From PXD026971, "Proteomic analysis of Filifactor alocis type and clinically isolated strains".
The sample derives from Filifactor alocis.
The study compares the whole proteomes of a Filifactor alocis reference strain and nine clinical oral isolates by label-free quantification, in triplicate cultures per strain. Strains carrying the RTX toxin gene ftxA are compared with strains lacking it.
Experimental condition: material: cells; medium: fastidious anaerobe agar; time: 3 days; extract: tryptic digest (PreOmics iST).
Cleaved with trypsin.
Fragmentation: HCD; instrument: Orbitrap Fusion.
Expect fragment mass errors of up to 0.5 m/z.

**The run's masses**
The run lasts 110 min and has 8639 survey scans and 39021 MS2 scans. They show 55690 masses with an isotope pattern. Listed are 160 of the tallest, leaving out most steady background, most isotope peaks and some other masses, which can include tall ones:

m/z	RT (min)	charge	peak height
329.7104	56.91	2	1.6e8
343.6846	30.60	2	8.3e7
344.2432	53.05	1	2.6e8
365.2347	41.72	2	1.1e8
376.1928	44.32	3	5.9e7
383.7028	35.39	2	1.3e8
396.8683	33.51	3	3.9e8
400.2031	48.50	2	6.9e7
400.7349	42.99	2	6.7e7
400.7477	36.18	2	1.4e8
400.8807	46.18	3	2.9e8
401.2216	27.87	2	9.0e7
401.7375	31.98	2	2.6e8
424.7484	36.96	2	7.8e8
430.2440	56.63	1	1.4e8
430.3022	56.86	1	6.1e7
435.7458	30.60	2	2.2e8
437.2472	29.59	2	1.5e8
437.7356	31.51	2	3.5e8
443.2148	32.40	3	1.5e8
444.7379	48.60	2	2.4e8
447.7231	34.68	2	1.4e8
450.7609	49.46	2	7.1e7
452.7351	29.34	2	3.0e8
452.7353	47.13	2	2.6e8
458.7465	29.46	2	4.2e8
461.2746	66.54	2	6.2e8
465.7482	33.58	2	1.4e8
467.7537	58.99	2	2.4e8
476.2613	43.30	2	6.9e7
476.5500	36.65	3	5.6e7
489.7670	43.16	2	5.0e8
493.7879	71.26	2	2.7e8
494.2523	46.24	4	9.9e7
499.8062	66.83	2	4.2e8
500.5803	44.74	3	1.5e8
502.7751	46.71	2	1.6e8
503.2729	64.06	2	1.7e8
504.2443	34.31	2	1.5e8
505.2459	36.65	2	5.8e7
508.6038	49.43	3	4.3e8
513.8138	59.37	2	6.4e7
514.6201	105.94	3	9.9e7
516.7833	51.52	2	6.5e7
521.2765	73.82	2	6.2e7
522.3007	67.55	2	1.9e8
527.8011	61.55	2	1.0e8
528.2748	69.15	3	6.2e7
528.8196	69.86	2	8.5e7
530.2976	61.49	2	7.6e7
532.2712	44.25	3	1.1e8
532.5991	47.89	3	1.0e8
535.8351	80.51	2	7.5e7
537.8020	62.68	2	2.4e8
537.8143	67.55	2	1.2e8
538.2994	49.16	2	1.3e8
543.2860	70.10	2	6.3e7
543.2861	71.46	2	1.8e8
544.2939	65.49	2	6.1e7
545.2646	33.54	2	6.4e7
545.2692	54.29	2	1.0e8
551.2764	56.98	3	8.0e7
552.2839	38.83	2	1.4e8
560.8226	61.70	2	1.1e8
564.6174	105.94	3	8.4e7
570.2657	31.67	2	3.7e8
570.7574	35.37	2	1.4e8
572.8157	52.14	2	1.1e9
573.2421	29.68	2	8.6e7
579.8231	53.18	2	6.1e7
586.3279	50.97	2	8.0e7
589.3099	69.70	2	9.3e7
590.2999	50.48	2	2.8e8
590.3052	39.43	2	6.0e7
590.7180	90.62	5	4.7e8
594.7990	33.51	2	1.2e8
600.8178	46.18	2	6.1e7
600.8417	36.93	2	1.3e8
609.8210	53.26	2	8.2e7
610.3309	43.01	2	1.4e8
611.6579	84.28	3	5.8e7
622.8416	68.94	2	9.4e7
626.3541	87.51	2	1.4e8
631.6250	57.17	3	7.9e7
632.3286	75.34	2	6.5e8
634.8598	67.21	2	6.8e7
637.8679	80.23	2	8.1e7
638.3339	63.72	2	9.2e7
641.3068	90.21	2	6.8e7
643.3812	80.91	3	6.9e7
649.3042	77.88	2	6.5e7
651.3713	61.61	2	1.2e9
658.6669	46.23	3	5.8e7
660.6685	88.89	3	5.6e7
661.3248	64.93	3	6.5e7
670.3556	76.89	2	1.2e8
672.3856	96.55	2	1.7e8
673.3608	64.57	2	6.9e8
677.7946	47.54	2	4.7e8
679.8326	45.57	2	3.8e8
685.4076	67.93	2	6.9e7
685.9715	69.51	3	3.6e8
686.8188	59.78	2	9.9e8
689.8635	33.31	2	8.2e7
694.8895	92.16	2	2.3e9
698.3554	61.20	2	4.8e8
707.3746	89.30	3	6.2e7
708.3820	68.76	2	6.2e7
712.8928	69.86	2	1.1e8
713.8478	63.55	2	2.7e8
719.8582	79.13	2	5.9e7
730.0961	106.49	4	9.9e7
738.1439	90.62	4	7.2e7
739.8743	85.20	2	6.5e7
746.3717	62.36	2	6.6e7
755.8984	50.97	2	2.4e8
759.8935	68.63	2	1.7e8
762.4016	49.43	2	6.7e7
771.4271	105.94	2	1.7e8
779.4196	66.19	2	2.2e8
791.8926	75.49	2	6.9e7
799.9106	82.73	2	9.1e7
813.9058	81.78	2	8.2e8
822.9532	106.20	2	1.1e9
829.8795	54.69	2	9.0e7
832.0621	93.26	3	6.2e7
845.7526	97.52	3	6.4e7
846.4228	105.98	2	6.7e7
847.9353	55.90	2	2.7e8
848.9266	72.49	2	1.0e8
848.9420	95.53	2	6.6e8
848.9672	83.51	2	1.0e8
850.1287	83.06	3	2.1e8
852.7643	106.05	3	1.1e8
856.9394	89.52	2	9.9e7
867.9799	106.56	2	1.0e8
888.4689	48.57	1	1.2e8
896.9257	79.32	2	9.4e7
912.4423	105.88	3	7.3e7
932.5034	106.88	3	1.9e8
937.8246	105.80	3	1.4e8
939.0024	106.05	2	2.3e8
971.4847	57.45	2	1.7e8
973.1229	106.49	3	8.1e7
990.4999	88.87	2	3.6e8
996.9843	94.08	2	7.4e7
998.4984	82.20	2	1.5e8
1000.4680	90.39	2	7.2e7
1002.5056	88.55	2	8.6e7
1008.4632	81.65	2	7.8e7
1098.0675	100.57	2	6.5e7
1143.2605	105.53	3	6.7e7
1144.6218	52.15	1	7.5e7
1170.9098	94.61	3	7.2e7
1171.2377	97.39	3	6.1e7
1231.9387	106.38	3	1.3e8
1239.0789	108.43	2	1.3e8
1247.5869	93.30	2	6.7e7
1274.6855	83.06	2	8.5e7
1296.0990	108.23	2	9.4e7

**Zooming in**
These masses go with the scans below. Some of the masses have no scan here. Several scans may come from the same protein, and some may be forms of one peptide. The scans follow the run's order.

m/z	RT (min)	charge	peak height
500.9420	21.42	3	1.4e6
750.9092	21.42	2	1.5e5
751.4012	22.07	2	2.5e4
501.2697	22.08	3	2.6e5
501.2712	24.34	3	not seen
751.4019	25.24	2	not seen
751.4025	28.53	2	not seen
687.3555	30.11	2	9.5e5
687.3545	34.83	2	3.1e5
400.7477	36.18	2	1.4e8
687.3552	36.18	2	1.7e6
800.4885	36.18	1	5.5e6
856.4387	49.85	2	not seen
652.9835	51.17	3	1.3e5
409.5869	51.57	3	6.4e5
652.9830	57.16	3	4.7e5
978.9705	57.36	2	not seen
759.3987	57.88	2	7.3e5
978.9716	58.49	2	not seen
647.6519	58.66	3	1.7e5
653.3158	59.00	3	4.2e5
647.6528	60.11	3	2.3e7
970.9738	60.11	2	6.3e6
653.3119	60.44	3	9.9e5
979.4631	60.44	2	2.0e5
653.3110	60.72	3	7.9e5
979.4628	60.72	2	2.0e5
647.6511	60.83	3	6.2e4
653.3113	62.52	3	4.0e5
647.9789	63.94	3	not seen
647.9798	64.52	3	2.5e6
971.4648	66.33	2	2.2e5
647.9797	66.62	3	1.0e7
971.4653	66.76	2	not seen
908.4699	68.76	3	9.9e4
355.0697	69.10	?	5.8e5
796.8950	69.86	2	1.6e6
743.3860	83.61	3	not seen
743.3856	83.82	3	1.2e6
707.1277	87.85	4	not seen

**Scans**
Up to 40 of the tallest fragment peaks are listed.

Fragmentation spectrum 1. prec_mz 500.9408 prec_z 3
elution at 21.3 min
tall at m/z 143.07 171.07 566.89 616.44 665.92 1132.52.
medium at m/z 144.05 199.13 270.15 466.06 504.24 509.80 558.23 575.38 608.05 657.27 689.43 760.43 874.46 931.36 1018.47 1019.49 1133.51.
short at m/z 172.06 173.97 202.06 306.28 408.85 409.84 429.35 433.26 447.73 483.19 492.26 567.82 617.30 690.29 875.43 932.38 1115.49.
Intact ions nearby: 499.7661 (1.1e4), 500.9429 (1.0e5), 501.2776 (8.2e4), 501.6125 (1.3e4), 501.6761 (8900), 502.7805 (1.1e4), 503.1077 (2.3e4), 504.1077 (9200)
Rank 1: AVVVNSGNANAATGKK (99%)
From: Arginine biosynthesis bifunctional protein ArgJ (argJ, D6GTX8)
Assigned peaks:
143.07,a2
171.07,b2
270.15,b3
433.26,y4
483.19,b5
504.24,y5
509.80,y11^2+
566.89,y12^2+
575.38,y6
616.44,y13^2+
657.27,y14-NH3^2+ or y14-H2O^2+
665.92,y14^2+
689.43,y7
760.43,y8
874.46,y9
875.43,y9 M+1
931.36,y10
932.38,y10 M+1
1018.47,y11
1019.49,y11 M+1
1115.49,y12-NH3
1132.52,y12
1133.51,y12 M+1

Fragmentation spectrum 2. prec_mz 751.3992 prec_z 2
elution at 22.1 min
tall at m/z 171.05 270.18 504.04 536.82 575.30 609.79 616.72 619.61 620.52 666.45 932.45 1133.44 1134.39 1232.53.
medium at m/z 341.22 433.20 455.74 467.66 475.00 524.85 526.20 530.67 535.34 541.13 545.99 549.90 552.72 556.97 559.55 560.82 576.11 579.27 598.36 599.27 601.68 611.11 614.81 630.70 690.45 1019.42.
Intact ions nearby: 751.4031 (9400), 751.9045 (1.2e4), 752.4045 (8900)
Relative to scan 1, this peptide measures about 0.98 Da heavier. Recurring here: that scan's b2, b3, y4, y6 and y13^2+.
Rank 1: AVVVNSGNAN(deam)AATGKK (95%)
From: Arginine biosynthesis bifunctional protein ArgJ (argJ, D6GTX8)
Assigned peaks:
171.05,b2
270.18,b3
341.22,a4
433.20,y4
575.30,y6
576.11,y6 M+1
599.27,a7
616.72,y13^2+
666.45,y14^2+
690.45,y7
932.45,y10
1019.42,y11
1133.44,y12
1134.39,y12 M+1
1232.53,y13

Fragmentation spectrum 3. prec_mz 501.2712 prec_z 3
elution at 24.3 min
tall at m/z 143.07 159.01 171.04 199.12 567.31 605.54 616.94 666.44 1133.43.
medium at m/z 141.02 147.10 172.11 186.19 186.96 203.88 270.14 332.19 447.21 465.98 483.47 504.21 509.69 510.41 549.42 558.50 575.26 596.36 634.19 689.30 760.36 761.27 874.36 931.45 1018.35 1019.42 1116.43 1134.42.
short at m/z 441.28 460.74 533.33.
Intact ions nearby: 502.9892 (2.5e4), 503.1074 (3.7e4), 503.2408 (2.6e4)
The same neutral mass as scan 2, in a different charge state, but 2 min later. A modification may sit on another residue here, which would move the fragments between the two sites. The peaks in common include that scan's b2, b3, y6, y12, y13^2+ and y14^2+.
Rank 1: AVVVN(deam)SGNANAATGKK (70%); AVVVNSGN(deam)ANAATGKK (20%)
The fragments leave the site open.
From: Arginine biosynthesis bifunctional protein ArgJ (argJ, D6GTX8)
Assigned peaks for the first candidate:
143.07,a2
147.10,y1
171.04,b2
270.14,b3
332.19,y3
504.21,y5
509.69,y11^2+
567.31,y12^2+
575.26,y6
605.54,b14-H2O^2+
616.94,y13^2+
666.44,y14^2+
689.30,y7
760.36,y8
874.36,y9
931.45,y10
1018.35,y11
1019.42,y11 M+1
1116.43,y12-NH3
1133.43,y12
1134.42,y12 M+1

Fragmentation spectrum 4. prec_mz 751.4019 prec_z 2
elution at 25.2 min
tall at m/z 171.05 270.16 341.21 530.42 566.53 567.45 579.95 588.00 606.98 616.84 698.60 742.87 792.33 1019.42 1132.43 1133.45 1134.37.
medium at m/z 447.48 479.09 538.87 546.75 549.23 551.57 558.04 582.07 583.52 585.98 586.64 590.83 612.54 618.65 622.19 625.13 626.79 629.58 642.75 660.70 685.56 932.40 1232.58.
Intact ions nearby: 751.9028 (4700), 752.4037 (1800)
Rank 1: AVVVNSGN(deam)ANAATGKK (50%); AVVVNSGNAN(deam)AATGKK (30%); something else (20%)
The fragments leave the site open.
From: Arginine biosynthesis bifunctional protein ArgJ (argJ, D6GTX8), if the peptide is right
Assigned peaks for the first candidate:
171.05,b2
270.16,b3
341.21,a4
567.45,y12^2+
616.84,y13^2+
932.40,y10
1019.42,y11
1133.45,y12
1232.58,y13

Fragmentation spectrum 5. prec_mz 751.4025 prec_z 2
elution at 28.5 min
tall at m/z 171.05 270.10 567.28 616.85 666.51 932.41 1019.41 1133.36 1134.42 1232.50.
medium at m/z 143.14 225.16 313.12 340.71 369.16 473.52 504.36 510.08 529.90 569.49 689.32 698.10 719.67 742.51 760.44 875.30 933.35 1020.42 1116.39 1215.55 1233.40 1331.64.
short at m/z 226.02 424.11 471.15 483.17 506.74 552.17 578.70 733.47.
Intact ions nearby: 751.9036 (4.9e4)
Same precursor as scan 2, but 6 min later. A modification may sit on another residue here, which would move the fragments between the two sites. Shared peaks include scan 2's b2, b3, y10, y11, y12, y13, y13^2+ and y14^2+.
Rank 1: AVVVNSGN(deam)ANAATGKK (98%)
From: Arginine biosynthesis bifunctional protein ArgJ (argJ, D6GTX8)
Assigned peaks:
143.14,a2
171.05,b2
270.10,b3
369.16,b4
483.17,b5
504.36,y5
552.17,b6-H2O
567.28,y12^2+
616.85,y13^2+
666.51,y14^2+
689.32,y7
742.51,p-H2O^2+
760.44,y8
875.30,y9
932.41,y10
933.35,y10 M+1
1019.41,y11
1020.42,y11 M+1
1116.39,y12-NH3
1133.36,y12
1134.42,y12 M+1
1215.55,y13-NH3
1232.50,y13
1233.40,y13 M+1
1331.64,y14

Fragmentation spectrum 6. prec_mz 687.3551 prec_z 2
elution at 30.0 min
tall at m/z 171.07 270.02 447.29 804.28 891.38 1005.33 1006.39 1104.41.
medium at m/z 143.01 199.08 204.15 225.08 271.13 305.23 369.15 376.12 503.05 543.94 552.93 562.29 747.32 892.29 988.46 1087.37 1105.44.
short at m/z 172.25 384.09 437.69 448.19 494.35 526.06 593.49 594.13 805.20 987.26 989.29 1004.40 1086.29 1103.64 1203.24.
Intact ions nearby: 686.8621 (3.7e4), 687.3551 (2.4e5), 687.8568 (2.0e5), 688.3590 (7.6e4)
Compared with scan 2, this peptide measures about 128.09 Da lighter. Recurring here: that scan's b2 and b3. Shifted by that mass: that scan's y4 to 305.23 (y3 here), y6 to 447.29 (y5 here), y7 to 562.29 (y6 here), y10 to 804.28 (y9 here), y11 to 891.38 (y10 here).
Rank 1: AVVVNSGNAN(deam)AATGK (95%)
From: Arginine biosynthesis bifunctional protein ArgJ (argJ, D6GTX8)
Assigned peaks:
143.01,a2
171.07,b2
204.15,y2
270.02,b3
305.23,y3
369.15,b4
376.12,y4
447.29,y5
448.19,y5 M+1
494.35,y11-H2O^2+
503.05,y11^2+
552.93,y12^2+
562.29,y6
593.49,y13-H2O^2+
747.32,y8
804.28,y9
805.20,y9 M+1
891.38,y10
892.29,y10 M+1
987.26,y11-H2O
988.46,y11-NH3
989.29,y11-NH3 M+1
1005.33,y11
1006.39,y11 M+1
1087.37,y12-NH3
1104.41,y12
1105.44,y12 M+1

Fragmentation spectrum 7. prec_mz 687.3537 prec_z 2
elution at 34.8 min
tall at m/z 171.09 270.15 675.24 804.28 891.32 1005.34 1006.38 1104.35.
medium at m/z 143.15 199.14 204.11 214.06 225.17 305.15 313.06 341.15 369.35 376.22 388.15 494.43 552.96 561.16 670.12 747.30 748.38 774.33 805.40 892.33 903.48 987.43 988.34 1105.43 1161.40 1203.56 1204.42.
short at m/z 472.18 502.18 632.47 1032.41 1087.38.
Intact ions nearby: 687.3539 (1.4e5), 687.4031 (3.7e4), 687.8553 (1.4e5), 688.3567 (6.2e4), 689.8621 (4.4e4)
Same precursor as scan 6, but 5 min later. A modification may sit on another residue here, which would move the fragments between the two sites. The peaks in common include that scan's y3, y4, y8, y9, y10, y11, y12 and y12^2+.
Rank 1: AVVVNSGN(deam)ANAATGK (95%)
From: Arginine biosynthesis bifunctional protein ArgJ (argJ, D6GTX8)
Assigned peaks:
143.15,a2
171.09,b2
204.11,y2
270.15,b3
305.15,y3
341.15,a4
369.35,b4
376.22,y4
552.96,y12^2+
561.16,y6
747.30,y8
748.38,y8 M+1
804.28,y9
805.40,y9 M+1
891.32,y10
892.33,y10 M+1
987.43,y11-H2O
988.34,y11-NH3
1005.34,y11
1006.38,y11 M+1
1087.38,y12-NH3
1104.35,y12
1105.43,y12 M+1
1203.56,y13
1204.42,y13 M+1

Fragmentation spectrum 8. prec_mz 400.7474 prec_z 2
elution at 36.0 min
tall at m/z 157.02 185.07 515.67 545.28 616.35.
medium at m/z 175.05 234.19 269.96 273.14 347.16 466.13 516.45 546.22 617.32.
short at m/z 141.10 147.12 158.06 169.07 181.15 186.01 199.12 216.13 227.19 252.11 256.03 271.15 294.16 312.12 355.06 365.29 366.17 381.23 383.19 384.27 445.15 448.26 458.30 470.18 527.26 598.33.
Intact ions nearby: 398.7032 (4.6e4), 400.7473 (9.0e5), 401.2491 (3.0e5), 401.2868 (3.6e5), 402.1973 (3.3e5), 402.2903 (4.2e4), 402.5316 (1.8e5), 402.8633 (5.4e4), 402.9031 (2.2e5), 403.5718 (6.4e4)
Rank 1: AIAPTLSK (99%)
From: Arginine biosynthesis bifunctional protein ArgJ (argJ, D6GTX8)
Assigned peaks:
147.12,y1
157.02,a2
185.07,b2
216.13,y2-H2O
234.19,y2
256.03,b3
273.14,y5^2+
347.16,y3
365.29,y7^2+
448.26,y4
527.26,y5-H2O
545.28,y5
546.22,y5 M+1
598.33,y6-H2O
616.35,y6
617.32,y6 M+1

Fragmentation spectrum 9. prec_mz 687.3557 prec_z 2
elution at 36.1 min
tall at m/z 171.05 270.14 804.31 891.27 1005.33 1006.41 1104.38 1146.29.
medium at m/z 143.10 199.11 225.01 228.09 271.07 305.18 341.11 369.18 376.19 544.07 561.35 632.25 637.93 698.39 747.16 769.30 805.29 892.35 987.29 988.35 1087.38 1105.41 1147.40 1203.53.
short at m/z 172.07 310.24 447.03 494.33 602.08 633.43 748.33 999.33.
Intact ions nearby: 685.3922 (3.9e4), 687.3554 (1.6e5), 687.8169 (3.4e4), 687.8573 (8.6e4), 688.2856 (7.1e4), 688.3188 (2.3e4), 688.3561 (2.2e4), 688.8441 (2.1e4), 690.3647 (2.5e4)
Same precursor as scan 6, but 6 min later. A modification may sit on another residue here, which would move the fragments between the two sites. Recurring here: that scan's b4, y3, y4, y8, y9, y10, y11 and y12.
Rank 1: AVVVNSGN(deam)ANAATGK (95%)
From: Arginine biosynthesis bifunctional protein ArgJ (argJ, D6GTX8)
Assigned peaks:
143.10,a2
171.05,b2
270.14,b3
305.18,y3
341.11,a4
369.18,b4
376.19,y4
494.33,y11-H2O^2+
561.35,y6
602.08,y13^2+
632.25,y7
633.43,y7 M+1
747.16,y8
748.33,y8 M+1
804.31,y9
805.29,y9 M+1
891.27,y10
892.35,y10 M+1
987.29,y11-H2O
988.35,y11-NH3
1005.33,y11
1006.41,y11 M+1
1087.38,y12-NH3
1104.38,y12
1105.41,y12 M+1
1203.53,y13

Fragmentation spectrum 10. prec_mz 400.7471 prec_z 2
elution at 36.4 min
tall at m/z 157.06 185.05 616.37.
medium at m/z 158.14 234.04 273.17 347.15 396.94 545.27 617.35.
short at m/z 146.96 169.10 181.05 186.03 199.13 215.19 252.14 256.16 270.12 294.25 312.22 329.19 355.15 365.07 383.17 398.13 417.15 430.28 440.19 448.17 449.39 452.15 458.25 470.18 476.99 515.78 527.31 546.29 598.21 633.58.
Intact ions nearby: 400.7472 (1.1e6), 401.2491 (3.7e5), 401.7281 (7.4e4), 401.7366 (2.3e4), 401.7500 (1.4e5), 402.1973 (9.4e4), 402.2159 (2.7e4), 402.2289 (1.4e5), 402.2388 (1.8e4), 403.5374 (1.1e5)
The same precursor as scan 8 and at about the same time. Shared peaks include that scan's b3, y1, y2, y3, y4, y5, y5^2+ and y6.
Rank 1: AIAPTLSK (99%)
From: Arginine biosynthesis bifunctional protein ArgJ (argJ, D6GTX8)
Assigned peaks:
146.96,y1
157.06,a2
185.05,b2
234.04,y2
256.16,b3
273.17,y5^2+
329.19,y3-H2O
347.15,y3
430.28,y4-H2O
448.17,y4
527.31,y5-H2O
545.27,y5
546.29,y5 M+1
598.21,y6-H2O
616.37,y6
617.35,y6 M+1

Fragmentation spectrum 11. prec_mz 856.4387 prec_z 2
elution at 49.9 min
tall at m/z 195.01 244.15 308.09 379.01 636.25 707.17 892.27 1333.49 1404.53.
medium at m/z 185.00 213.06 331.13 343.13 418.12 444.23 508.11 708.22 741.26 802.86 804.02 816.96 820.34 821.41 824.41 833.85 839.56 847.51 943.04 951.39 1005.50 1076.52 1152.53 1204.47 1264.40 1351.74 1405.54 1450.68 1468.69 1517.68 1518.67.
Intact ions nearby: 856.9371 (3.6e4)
Rank 1: GHIAEQAIMTTDTVPK (99%)
From: Arginine biosynthesis bifunctional protein ArgJ (argJ, D6GTX8)
Assigned peaks:
195.01,b2
244.15,y2
308.09,b3
343.13,y3
379.01,b4
444.23,y4
508.11,b5
636.25,b6
707.17,b7
708.22,b7 M+1
820.34,b8
821.41,b8 M+1
847.51,p-H2O^2+
892.27,y8
951.39,b9
1005.50,y9
1076.52,y10
1204.47,y11
1333.49,y12
1351.74,b13-H2O
1404.53,y13
1405.54,y13 M+1
1450.68,b14-H2O
1468.69,b14
1517.68,y14
1518.67,y14 M+1

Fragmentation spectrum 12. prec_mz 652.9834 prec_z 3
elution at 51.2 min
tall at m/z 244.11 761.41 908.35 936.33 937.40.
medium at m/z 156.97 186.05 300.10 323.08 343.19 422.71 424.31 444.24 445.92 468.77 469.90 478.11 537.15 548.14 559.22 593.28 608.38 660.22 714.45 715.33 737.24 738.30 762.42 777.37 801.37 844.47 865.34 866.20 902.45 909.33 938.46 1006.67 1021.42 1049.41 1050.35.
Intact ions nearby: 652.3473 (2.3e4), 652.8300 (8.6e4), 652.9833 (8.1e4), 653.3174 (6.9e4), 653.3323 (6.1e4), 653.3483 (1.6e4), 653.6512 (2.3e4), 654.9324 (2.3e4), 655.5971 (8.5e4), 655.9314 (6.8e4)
Compared with scan 11, the neutral mass is about 245.07 Da heavier. Recurring here: that scan's y2, y3 and y4.
Rank 1: DNGHIAEQAIM(ox)TTDTVPK (99%)
From: Arginine biosynthesis bifunctional protein ArgJ (argJ, D6GTX8)
Assigned peaks:
244.11,y2
343.19,y3
444.24,y4
468.77,b9^2+
537.15,b5
559.22,y5
660.22,y6
737.24,b7
761.41,y7
762.42,y7 M+1
865.34,b8
866.20,b8 M+1
908.35,y8
909.33,y8 M+1
936.33,b9
937.40,b9 M+1
1021.42,y9
1049.41,b10
1050.35,b10 M+1

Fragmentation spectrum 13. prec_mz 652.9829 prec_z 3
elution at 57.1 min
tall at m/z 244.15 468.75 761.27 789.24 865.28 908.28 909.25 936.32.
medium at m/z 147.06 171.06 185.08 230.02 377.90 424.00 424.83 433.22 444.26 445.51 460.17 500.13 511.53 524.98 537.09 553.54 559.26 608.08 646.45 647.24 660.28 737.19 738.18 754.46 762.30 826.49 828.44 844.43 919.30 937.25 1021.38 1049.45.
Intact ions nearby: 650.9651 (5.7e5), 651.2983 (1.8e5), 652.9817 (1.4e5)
Same precursor as scan 12, but 6 min later. The peaks in common include that scan's b10, y2, y4, y5, y6, y7, y8 and y9.
Rank 1: DNGHIAEQAIM(ox)TTDTVPK (99%)
From: Arginine biosynthesis bifunctional protein ArgJ (argJ, D6GTX8)
Assigned peaks:
147.06,y1
230.02,b2
244.15,y2
424.00,b4
433.22,b8^2+
444.26,y4
468.75,b9^2+
511.53,y9^2+
537.09,b5
559.26,y5
608.08,b6
647.24,p-H2O^3+
660.28,y6
737.19,b7
738.18,b7 M+1
761.27,y7
762.30,y7 M+1
865.28,b8
908.28,y8
909.25,y8 M+1
919.30,b9-NH3
936.32,b9
937.25,b9 M+1
1021.38,y9
1049.45,b10

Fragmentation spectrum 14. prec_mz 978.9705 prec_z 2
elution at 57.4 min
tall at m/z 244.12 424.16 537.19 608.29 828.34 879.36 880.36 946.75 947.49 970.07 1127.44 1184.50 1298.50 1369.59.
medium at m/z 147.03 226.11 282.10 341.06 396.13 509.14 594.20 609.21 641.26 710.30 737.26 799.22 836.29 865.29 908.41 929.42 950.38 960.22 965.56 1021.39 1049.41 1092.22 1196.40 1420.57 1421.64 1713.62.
Same neutral mass as scan 13, in a different charge state and at about the same time. Shared peaks include scan 13's b6, b7, b8, b10, y1, y2, y8 and y9.
Rank 1: DNGHIAEQAIM(ox)TTDTVPK (99%)
From: Arginine biosynthesis bifunctional protein ArgJ (argJ, D6GTX8)
Assigned peaks:
147.03,y1
226.11,y2-H2O
244.12,y2
396.13,a4
424.16,b4
509.14,a5
537.19,b5
608.29,b6
609.21,b6 M+1
737.26,b7
836.29,y15^2+
865.29,b8
908.41,y8
970.07,p-H2O^2+
1021.39,y9
1049.41,b10
1196.40,b11
1420.57,y13
1713.62,b16

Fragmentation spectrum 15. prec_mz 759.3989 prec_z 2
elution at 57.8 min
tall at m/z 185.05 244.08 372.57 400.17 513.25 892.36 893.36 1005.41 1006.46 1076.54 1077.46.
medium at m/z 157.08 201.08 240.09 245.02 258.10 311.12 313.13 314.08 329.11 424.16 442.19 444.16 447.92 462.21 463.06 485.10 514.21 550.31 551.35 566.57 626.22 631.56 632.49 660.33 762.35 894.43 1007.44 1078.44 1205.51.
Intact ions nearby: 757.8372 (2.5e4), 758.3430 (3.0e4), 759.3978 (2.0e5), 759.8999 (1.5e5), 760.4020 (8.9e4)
Compared with scan 11, the neutral mass is about 194.08 Da lighter. The peaks in common include that scan's y2, y4, y8, y9 and y10. Moved by the same mass: scan 11's b4 to 185.05 (b2 here), b5 to 314.08 (b3 here), b6 to 442.19 (b4 here), b7 to 513.25 (b5 here), b8 to 626.22 (b6 here).
Rank 1: IAEQAIMTTDTVPK (99%)
From: Arginine biosynthesis bifunctional protein ArgJ (argJ, D6GTX8)
Assigned peaks:
157.08,a2
185.05,b2
244.08,y2
314.08,b3
424.16,b4-H2O
442.19,b4
444.16,y4
485.10,a5
513.25,b5
514.21,b5 M+1
626.22,b6
660.33,y6
892.36,y8
893.36,y8 M+1
1005.41,y9
1006.46,y9 M+1
1076.54,y10
1077.46,y10 M+1

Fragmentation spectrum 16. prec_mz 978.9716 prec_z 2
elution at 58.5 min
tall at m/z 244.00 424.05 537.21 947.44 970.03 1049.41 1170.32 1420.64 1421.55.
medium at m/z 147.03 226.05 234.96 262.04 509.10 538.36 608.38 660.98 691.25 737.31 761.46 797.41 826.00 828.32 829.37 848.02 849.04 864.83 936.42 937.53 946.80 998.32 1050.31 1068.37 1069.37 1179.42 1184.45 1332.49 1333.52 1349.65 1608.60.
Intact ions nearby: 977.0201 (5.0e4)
The same neutral mass as scan 12, in a different charge state, but 7 min later. Recurring here: scan 12's b5, b7, b9, b10, y2 and y7.
Rank 1: DNGHIAEQAIM(ox)TTDTVPK (99%)
From: Arginine biosynthesis bifunctional protein ArgJ (argJ, D6GTX8)
Assigned peaks:
147.03,y1
226.05,y2-H2O
244.00,y2
424.05,b4
509.10,a5
537.21,b5
538.36,b5 M+1
608.38,b6
737.31,b7
761.46,y7
864.83,y16^2+
936.42,b9
937.53,b9 M+1
970.03,p-H2O^2+
1049.41,b10
1050.31,b10 M+1
1179.42,b11-NH3
1332.49,y12-NH3
1349.65,y12
1420.64,y13
1421.55,y13 M+1

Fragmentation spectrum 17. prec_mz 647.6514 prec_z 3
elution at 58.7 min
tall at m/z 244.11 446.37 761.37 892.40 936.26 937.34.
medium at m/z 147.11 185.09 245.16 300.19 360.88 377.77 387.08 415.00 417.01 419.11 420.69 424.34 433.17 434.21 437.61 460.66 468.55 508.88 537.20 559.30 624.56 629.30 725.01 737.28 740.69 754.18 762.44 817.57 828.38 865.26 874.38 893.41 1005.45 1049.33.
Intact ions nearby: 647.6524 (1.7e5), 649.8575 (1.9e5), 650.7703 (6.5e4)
Against scan 14, this peptide measures about 15.99 Da lighter. The peaks in common include that scan's b5, b7, b8, b10, y1 and y2. Shifted by that mass, divided by the ion's charge: that scan's y8 to 892.40, y9 to 1005.45, y15^2+ to 828.38.
Rank 1: DNGHIAEQAIMTTDTVPK (99%)
From: Arginine biosynthesis bifunctional protein ArgJ (argJ, D6GTX8)
Assigned peaks:
147.11,y1
244.11,y2
433.17,b8^2+
468.55,b9^2+
537.20,b5
559.30,y5
737.28,b7
761.37,y7
762.44,y7 M+1
828.38,y15^2+
865.26,b8
874.38,y8-H2O
892.40,y8
893.41,y8 M+1
936.26,b9
937.34,b9 M+1
1005.45,y9
1049.33,b10

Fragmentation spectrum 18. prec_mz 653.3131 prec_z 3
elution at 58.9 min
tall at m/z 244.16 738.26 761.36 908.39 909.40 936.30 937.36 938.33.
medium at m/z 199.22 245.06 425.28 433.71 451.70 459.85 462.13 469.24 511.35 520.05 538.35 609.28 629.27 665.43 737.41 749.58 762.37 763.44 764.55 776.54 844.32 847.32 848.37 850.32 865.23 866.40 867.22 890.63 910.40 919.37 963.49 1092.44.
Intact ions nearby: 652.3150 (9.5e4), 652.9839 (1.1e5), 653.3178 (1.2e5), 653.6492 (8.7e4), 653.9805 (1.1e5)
Against scan 12, this peptide measures about 0.99 Da heavier. Shared peaks include that scan's b9^2+, y2, y7 and y8.
Rank 1: DN(deam)GHIAEQAIM(ox)TTDTVPK (90%)
From: Arginine biosynthesis bifunctional protein ArgJ (argJ, D6GTX8)
Assigned peaks:
244.16,y2
433.71,b8^2+
469.24,b9^2+
511.35,y9^2+
609.28,b6
738.26,b7
761.36,y7
762.37,y7 M+1
866.40,b8
867.22,b8 M+1
908.39,y8
909.40,y8 M+1
919.37,b9-H2O
937.36,b9
938.33,b9 M+1
1092.44,y10

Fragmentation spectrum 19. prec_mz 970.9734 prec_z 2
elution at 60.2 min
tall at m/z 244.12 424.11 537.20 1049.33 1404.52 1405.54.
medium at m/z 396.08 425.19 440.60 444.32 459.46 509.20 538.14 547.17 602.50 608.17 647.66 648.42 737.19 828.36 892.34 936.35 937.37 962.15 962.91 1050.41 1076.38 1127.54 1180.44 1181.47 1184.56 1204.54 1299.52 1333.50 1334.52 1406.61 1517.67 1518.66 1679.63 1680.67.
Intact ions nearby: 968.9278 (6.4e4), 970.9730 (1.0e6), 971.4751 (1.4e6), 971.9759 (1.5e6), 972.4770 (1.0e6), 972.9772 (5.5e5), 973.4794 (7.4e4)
The same neutral mass as scan 17, in a different charge state. The peaks in common include scan 17's b5, b7, b9, b10, y2, y8 and y15^2+.
Rank 1: DNGHIAEQAIMTTDTVPK (99%)
From: Arginine biosynthesis bifunctional protein ArgJ (argJ, D6GTX8)
Assigned peaks:
244.12,y2
396.08,a4
424.11,b4
425.19,b4 M+1
444.32,y4
509.20,a5
537.20,b5
538.14,b5 M+1
608.17,b6
737.19,b7
828.36,y15^2+
892.34,y8
936.35,b9
937.37,b9 M+1
962.15,p-H2O^2+
962.91,p-NH3^2+
1049.33,b10
1050.41,b10 M+1
1076.38,y10
1180.44,b11
1204.54,y11
1333.50,y12
1334.52,y12 M+1
1404.52,y13
1405.54,y13 M+1
1517.67,y14
1518.66,y14 M+1
1679.63,b16-H2O
1680.67,b16-NH3

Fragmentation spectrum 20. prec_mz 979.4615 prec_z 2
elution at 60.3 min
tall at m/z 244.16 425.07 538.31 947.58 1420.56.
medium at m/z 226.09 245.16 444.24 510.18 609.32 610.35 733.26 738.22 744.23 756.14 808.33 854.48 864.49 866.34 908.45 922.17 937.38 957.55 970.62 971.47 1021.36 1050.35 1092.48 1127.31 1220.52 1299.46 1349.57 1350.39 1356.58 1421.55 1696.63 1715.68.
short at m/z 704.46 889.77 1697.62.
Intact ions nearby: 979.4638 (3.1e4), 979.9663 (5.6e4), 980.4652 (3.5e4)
Same neutral mass as scan 18, at another charge. Shared peaks include that scan's b6, b7, b8, b9, y2, y8 and y10.
Rank 1: DN(deam)GHIAEQAIM(ox)TTDTVPK (95%)
From: Arginine biosynthesis bifunctional protein ArgJ (argJ, D6GTX8)
Assigned peaks:
226.09,y2-H2O
244.16,y2
425.07,b4
444.24,y4
510.18,a5
538.31,b5
609.32,b6
610.35,b6 M+1
738.22,b7
744.23,y7-NH3
808.33,b15^2+
864.49,y16^2+
866.34,b8
908.45,y8
922.17,y17^2+
937.38,b9
970.62,p-H2O^2+
1021.36,y9
1050.35,b10
1092.48,y10
1220.52,y11
1349.57,y12
1350.39,y12 M+1
1420.56,y13
1421.55,y13 M+1
1696.63,b16-H2O

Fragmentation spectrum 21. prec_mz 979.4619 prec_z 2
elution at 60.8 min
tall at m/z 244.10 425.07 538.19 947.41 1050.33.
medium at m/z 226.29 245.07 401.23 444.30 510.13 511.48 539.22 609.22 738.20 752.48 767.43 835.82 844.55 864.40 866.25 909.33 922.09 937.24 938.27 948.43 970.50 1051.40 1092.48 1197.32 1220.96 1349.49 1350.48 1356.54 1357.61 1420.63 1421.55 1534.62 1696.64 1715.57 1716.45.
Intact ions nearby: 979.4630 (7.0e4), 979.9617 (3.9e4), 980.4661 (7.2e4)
The same precursor as scan 20 and at about the same time. Shared peaks include scan 20's b10, y2, y4, y10, y12, y13, y16^2+ and y17^2+.
Rank 1: DN(deam)GHIAEQAIM(ox)TTDTVPK (98%)
From: Arginine biosynthesis bifunctional protein ArgJ (argJ, D6GTX8)
Assigned peaks:
244.10,y2
425.07,b4
444.30,y4
510.13,a5
511.48,y9^2+
538.19,b5
539.22,b5 M+1
609.22,b6
738.20,b7
767.43,y14^2+
835.82,y15^2+
864.40,y16^2+
866.25,b8
909.33,a9
922.09,y17^2+
937.24,b9
970.50,p-H2O^2+
1050.33,b10
1051.40,b10 M+1
1092.48,y10
1197.32,b11
1349.49,y12
1420.63,y13
1421.55,y13 M+1
1696.64,b16-H2O

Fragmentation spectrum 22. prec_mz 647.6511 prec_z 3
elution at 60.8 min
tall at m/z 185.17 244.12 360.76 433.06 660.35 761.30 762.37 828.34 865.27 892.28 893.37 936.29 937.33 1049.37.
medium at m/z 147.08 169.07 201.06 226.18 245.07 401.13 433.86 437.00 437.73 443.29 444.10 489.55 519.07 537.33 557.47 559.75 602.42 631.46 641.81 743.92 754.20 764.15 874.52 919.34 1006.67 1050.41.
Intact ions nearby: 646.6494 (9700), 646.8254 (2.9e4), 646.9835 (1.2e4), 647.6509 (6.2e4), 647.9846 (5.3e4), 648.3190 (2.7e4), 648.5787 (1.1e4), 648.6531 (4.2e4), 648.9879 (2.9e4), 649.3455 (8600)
Same neutral mass as scan 19, at another charge. The peaks in common include scan 19's b9, b10, y2, y4, y8 and y15^2+.
Rank 1: DNGHIAEQAIMTTDTVPK (99%)
From: Arginine biosynthesis bifunctional protein ArgJ (argJ, D6GTX8)
Assigned peaks:
147.08,y1
244.12,y2
433.06,b8^2+
444.10,y4
519.07,b5-H2O
660.35,y6
761.30,y7
828.34,y15^2+
865.27,b8
892.28,y8
893.37,y8 M+1
919.34,b9-NH3
936.29,b9
1049.37,b10
1050.41,b10 M+1

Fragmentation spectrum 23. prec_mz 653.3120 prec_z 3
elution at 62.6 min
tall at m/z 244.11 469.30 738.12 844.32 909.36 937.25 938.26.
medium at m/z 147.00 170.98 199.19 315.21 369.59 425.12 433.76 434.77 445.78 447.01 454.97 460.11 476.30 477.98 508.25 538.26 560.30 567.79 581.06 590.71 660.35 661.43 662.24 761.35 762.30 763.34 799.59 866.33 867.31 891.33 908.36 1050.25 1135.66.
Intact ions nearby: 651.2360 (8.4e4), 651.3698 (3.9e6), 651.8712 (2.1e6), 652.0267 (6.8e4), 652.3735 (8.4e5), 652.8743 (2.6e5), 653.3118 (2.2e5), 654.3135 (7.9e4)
Same precursor as scan 18, but 4 min later. Recurring here: that scan's b7, b8, b8^2+, b9, b9^2+, y2, y7 and y8.
Rank 1: DN(deam)GHIAEQAIM(ox)TTDTVPK (95%)
From: Arginine biosynthesis bifunctional protein ArgJ (argJ, D6GTX8)
Assigned peaks:
147.00,y1
244.11,y2
369.59,b7^2+
425.12,b4
433.76,b8^2+
460.11,b9-H2O^2+
469.30,b9^2+
538.26,b5
590.71,b11-NH3^2+ or b11-H2O^2+
660.35,y6
738.12,b7
761.35,y7
866.33,b8
867.31,b8 M+1
891.33,y8-NH3
908.36,y8
937.25,b9
938.26,b9 M+1

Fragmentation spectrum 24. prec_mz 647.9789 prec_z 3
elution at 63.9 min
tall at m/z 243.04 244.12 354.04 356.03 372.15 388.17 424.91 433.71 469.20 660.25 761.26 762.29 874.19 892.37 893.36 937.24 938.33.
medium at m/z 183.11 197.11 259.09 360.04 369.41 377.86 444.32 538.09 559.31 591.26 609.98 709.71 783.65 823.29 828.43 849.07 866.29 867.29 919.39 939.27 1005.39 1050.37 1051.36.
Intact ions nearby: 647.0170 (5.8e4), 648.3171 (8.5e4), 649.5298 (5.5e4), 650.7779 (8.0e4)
Compared with scan 17, the neutral mass is about 0.98 Da heavier. The peaks in common include scan 17's y2, y5, y7, y8 and y9.
Rank 1: DN(deam)GHIAEQAIMTTDTVPK (95%)
From: Arginine biosynthesis bifunctional protein ArgJ (argJ, D6GTX8)
Assigned peaks:
244.12,y2
433.71,b8^2+
444.32,y4
469.20,b9^2+
538.09,b5
559.31,y5
591.26,b11^2+ or b6-H2O
660.25,y6
761.26,y7
762.29,y7 M+1
866.29,b8
892.37,y8
893.36,y8 M+1
919.39,b9-H2O
937.24,b9
1005.39,y9
1050.37,b10

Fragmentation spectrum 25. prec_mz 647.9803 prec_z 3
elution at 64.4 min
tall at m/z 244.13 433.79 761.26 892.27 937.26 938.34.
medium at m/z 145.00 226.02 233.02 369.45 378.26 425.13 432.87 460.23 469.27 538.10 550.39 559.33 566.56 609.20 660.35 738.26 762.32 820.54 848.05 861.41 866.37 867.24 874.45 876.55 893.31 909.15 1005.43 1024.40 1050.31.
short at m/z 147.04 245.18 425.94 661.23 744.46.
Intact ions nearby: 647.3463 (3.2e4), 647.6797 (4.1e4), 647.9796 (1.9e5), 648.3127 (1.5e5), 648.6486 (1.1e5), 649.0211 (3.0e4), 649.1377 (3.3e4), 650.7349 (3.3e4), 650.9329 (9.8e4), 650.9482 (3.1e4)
The same precursor as scan 24 and at about the same time. The peaks in common include scan 24's b9^2+, b10, y2, y5, y6, y7, y8 and y9.
Rank 1: DN(deam)GHIAEQAIMTTDTVPK (95%)
From: Arginine biosynthesis bifunctional protein ArgJ (argJ, D6GTX8)
Assigned peaks:
147.04,y1
226.02,y2-H2O
244.13,y2
425.13,b4
433.79,b8^2+
460.23,b9-H2O^2+
469.27,b9^2+
538.10,b5
559.33,y5
609.20,b6
660.35,y6
661.23,y6 M+1
738.26,b7
761.26,y7
866.37,b8
867.24,b8 M+1
874.45,y8-H2O
892.27,y8
893.31,y8 M+1
937.26,b9
938.34,b9 M+1
1005.43,y9
1050.31,b10

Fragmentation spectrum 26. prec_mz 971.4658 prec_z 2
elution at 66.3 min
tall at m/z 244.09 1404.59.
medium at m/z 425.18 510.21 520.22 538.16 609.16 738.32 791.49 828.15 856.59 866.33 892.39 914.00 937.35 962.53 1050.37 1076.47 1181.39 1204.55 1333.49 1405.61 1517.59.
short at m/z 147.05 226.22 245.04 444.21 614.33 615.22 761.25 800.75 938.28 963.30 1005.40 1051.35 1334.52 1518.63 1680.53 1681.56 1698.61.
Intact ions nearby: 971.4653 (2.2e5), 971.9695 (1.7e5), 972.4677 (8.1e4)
The same neutral mass as scan 25, at another charge, but 2 min later. Recurring here: scan 25's b8, b9, b10, y1, y2, y7, y8 and y9.
Rank 1: DN(deam)GHIAEQAIMTTDTVPK (95%)
From: Arginine biosynthesis bifunctional protein ArgJ (argJ, D6GTX8)
Assigned peaks:
147.05,y1
244.09,y2
425.18,b4
444.21,y4
510.21,a5
520.22,b5-H2O
538.16,b5
609.16,b6
738.32,b7
761.25,y7
828.15,y15^2+
856.59,y16^2+
866.33,b8
892.39,y8
914.00,y17^2+
937.35,b9
938.28,b9 M+1
962.53,p-H2O^2+
1005.40,y9
1050.37,b10
1051.35,b10 M+1
1076.47,y10
1181.39,b11
1204.55,y11
1333.49,y12
1334.52,y12 M+1
1404.59,y13
1405.61,y13 M+1
1517.59,y14
1518.63,y14 M+1
1698.61,b16

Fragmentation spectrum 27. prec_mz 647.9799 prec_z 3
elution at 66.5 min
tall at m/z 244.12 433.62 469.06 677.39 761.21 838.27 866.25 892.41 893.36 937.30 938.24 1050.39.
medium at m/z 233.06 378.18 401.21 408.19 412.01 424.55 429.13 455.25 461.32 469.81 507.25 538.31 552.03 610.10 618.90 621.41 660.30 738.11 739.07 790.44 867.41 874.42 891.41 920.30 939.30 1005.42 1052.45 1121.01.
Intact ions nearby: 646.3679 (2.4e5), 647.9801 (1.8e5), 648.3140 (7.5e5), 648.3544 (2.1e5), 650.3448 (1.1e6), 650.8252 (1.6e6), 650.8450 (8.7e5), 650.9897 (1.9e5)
The same neutral mass as scan 26, at another charge and at about the same time. Shared peaks include that scan's b7, b8, b9, b10, y2, y7, y8 and y9.
Rank 1: DN(deam)GHIAEQAIMTTDTVPK (80%); something else (20%)
From: Arginine biosynthesis bifunctional protein ArgJ (argJ, D6GTX8), if the peptide is right
Assigned peaks:
244.12,y2
433.62,b8^2+
469.06,b9^2+
660.30,y6
738.11,b7
761.21,y7
838.27,a8
866.25,b8
867.41,b8 M+1
874.42,y8-H2O
892.41,y8
893.36,y8 M+1
920.30,b9-NH3
937.30,b9
938.24,b9 M+1
1005.42,y9
1050.39,b10

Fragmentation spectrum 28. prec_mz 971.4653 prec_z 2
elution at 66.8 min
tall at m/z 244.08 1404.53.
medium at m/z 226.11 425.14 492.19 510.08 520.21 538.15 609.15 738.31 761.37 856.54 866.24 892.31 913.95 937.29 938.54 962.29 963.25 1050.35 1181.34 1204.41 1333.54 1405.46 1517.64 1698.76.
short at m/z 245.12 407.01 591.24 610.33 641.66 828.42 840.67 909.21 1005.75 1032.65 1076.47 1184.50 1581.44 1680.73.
The same precursor as scan 26 and at about the same time. Recurring here: scan 26's y10, y11, y12, y13, y14, y15^2+, y16^2+ and y17^2+.
Rank 1: DN(deam)GHIAEQAIMTTDTVPK (95%)
From: Arginine biosynthesis bifunctional protein ArgJ (argJ, D6GTX8)
Assigned peaks:
226.11,y2-H2O
244.08,y2
407.01,b4-H2O
425.14,b4
510.08,a5
520.21,b5-H2O
538.15,b5
591.24,b6-H2O
609.15,b6
610.33,b6 M+1
641.66,b12^2+
738.31,b7
761.37,y7
828.42,y15^2+
856.54,y16^2+
866.24,b8
892.31,y8
909.21,a9
913.95,y17^2+
937.29,b9
962.29,p-H2O^2+
1050.35,b10
1076.47,y10
1181.34,b11
1204.41,y11
1333.54,y12
1404.53,y13
1405.46,y13 M+1
1517.64,y14
1581.44,b15-H2O
1680.73,b16-H2O
1698.76,b16

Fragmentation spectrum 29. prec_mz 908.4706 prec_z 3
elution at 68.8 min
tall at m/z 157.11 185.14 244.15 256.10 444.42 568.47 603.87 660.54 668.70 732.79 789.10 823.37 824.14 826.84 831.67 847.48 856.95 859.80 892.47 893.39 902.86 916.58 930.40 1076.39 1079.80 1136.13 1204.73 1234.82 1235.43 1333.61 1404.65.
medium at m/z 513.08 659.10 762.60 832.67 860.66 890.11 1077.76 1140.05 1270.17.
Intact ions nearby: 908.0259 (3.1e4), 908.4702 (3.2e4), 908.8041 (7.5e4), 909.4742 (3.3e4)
Compared with scan 26, this peptide measures about 781.47 Da heavier. Recurring here: scan 26's y2, y4, y8, y10, y11, y12 and y13.
Rank 1: AIAPTLSKDN(deam)GHIAEQAIMTTDTVPK (60%); something else (40%)
From: Arginine biosynthesis bifunctional protein ArgJ (argJ, D6GTX8), if the peptide is right
Assigned peaks:
157.11,a2
185.14,b2
244.15,y2
256.10,b3
444.42,y4
603.87,b12^2+
660.54,b13^2+
823.37,y23^3+
847.48,y24^3+ or y16-H2O^2+
859.80,b17^2+ or b25^3+
892.47,y8
916.58,b18^2+
1076.39,y10
1204.73,y11
1234.82,y23^2+
1270.17,y24^2+
1333.61,y12
1404.65,y13

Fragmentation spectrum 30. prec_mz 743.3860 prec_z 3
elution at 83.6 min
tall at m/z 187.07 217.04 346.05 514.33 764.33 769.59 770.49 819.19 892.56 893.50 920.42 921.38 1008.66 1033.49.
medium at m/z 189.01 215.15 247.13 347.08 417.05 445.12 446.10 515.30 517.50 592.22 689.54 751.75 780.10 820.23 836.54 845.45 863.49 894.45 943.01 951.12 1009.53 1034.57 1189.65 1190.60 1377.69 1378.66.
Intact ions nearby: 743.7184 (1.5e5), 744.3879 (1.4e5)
Rank 1: SEEVFVC(cam)STGVIGVHLPLER (99%)
From: Arginine biosynthesis bifunctional protein ArgJ (argJ, D6GTX8)
Assigned peaks:
189.01,a2
217.04,b2
346.05,b3
417.05,y3 or a4
445.12,b4
514.33,y4
515.30,y4 M+1
517.50,y9^2+
592.22,b5
689.54,y13^2+
764.33,y6
769.59,y14^2+
819.19,y15^2+
845.45,y7-H2O
863.49,y7
892.56,y16^2+
920.42,y8
1033.49,y9
1034.57,y9 M+1
1189.65,y11
1377.69,y13
1378.66,y13 M+1

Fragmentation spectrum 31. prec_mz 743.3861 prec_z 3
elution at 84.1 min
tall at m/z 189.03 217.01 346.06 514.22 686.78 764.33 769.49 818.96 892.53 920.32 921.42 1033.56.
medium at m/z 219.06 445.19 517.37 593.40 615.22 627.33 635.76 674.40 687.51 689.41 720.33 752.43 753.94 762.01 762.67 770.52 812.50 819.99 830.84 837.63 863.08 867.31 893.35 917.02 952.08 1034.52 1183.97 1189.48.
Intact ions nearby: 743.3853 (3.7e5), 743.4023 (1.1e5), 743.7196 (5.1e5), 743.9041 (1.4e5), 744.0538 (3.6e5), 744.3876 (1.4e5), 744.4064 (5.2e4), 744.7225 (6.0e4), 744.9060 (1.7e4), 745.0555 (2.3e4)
The same precursor as scan 30 and at about the same time. Shared peaks include scan 30's y4, y6, y9, y9^2+, y13^2+, y14^2+, y15^2+ and y16^2+.
Rank 1: SEEVFVC(cam)STGVIGVHLPLER (99%)
From: Arginine biosynthesis bifunctional protein ArgJ (argJ, D6GTX8)
Assigned peaks:
189.03,a2
217.01,b2
346.06,b3
445.19,b4
514.22,y4
517.37,y9^2+
627.33,y5
674.40,b13-H2O^2+
689.41,y13^2+
764.33,y6
769.49,y14^2+
818.96,y15^2+
892.53,y16^2+
920.32,y8 or b8-H2O
1033.56,y9
1034.52,y9 M+1

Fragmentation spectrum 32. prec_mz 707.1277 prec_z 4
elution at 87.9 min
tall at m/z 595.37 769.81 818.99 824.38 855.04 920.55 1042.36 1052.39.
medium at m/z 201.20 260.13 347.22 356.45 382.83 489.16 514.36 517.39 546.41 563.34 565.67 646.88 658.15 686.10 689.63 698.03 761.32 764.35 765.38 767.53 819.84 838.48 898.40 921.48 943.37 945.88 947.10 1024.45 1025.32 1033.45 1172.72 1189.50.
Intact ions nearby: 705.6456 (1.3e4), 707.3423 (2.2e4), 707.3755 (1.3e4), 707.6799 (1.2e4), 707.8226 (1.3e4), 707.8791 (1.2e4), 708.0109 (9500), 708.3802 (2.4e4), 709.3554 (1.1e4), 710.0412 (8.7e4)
Compared with scan 31, this peptide measures about 597.35 Da heavier. Shared peaks include scan 31's y4, y6, y9, y9^2+, y13^2+ and y14^2+. Shifted by that mass: scan 31's b3 to 943.37 (b8 here), b4 to 1042.36 (b9 here).
Rank 1: ELNLKSEEVFVC(cam)STGVIGVHLPLER (90%)
From: Arginine biosynthesis bifunctional protein ArgJ (argJ, D6GTX8)
Assigned peaks:
382.83,y6^2+
514.36,y4
517.39,y9^2+
546.41,y15^3+
689.63,y13^2+
764.35,y6
765.38,y6 M+1
769.81,y14^2+
818.99,y15^2+ or b14^2+
838.48,b15-H2O^2+
920.55,y8
921.48,y8 M+1
943.37,b8
1024.45,b9-H2O
1033.45,y9
1042.36,b9
1189.50,b10 or y11

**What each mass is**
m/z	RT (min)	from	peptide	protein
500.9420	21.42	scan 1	AVVVNSGNANAATGKK	argJ
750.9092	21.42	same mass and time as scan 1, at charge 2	AVVVNSGNANAATGKK	argJ
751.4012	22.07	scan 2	AVVVNSGNAN(deam)AATGKK	argJ
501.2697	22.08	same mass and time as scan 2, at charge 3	AVVVNSGNAN(deam)AATGKK	argJ
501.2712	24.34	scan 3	AVVVN(deam)SGNANAATGKK (site uncertain)	argJ
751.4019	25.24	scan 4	AVVVNSGN(deam)ANAATGKK (only a guess)	argJ, if the peptide is right
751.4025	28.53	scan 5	AVVVNSGN(deam)ANAATGKK	argJ
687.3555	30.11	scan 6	AVVVNSGNAN(deam)AATGK	argJ
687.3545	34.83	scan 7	AVVVNSGN(deam)ANAATGK	argJ
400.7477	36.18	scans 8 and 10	AIAPTLSK	argJ
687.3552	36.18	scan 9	AVVVNSGN(deam)ANAATGK	argJ
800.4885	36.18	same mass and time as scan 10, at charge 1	AIAPTLSK	argJ
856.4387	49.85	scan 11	GHIAEQAIMTTDTVPK	argJ
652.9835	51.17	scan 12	DNGHIAEQAIM(ox)TTDTVPK	argJ
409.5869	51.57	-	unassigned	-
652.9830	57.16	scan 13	DNGHIAEQAIM(ox)TTDTVPK	argJ
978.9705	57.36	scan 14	DNGHIAEQAIM(ox)TTDTVPK	argJ
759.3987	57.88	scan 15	IAEQAIMTTDTVPK	argJ
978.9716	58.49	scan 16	DNGHIAEQAIM(ox)TTDTVPK	argJ
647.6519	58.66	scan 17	DNGHIAEQAIMTTDTVPK	argJ
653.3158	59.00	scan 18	DN(deam)GHIAEQAIM(ox)TTDTVPK	argJ
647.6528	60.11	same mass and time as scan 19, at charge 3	DNGHIAEQAIMTTDTVPK	argJ
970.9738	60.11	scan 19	DNGHIAEQAIMTTDTVPK	argJ
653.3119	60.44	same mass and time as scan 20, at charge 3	DN(deam)GHIAEQAIM(ox)TTDTVPK	argJ
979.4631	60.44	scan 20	DN(deam)GHIAEQAIM(ox)TTDTVPK	argJ
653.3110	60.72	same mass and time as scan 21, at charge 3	DN(deam)GHIAEQAIM(ox)TTDTVPK	argJ
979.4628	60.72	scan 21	DN(deam)GHIAEQAIM(ox)TTDTVPK	argJ
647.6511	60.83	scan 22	DNGHIAEQAIMTTDTVPK	argJ
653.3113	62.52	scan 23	DN(deam)GHIAEQAIM(ox)TTDTVPK	argJ
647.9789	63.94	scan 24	DN(deam)GHIAEQAIMTTDTVPK	argJ
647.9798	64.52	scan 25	DN(deam)GHIAEQAIMTTDTVPK	argJ
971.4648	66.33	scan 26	DN(deam)GHIAEQAIMTTDTVPK	argJ
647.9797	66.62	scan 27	DN(deam)GHIAEQAIMTTDTVPK (uncertain)	argJ, if the peptide is right
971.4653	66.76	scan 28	DN(deam)GHIAEQAIMTTDTVPK	argJ
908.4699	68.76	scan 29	AIAPTLSKDN(deam)GHIAEQAIMTTDTVPK (uncertain)	argJ, if the peptide is right
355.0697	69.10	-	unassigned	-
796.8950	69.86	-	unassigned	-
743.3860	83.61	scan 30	SEEVFVC(cam)STGVIGVHLPLER	argJ
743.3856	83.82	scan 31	SEEVFVC(cam)STGVIGVHLPLER	argJ
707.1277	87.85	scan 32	ELNLKSEEVFVC(cam)STGVIGVHLPLER	argJ

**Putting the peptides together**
- Scans 1, 2, 3, 5, 6, 7, 8, 9, 10, 11, 12, 13, 14, 15, 16, 17, 18, 19, 20, 21, 22, 23, 24, 25, 26, 28, 30, 31 and 32: 8 peptides of Arginine biosynthesis bifunctional protein ArgJ (argJ, D6GTX8). These scans cover residues 76-91, 106-130 and 137-162 of its 408 residues. Scans 4, 27 and 29 may belong here too.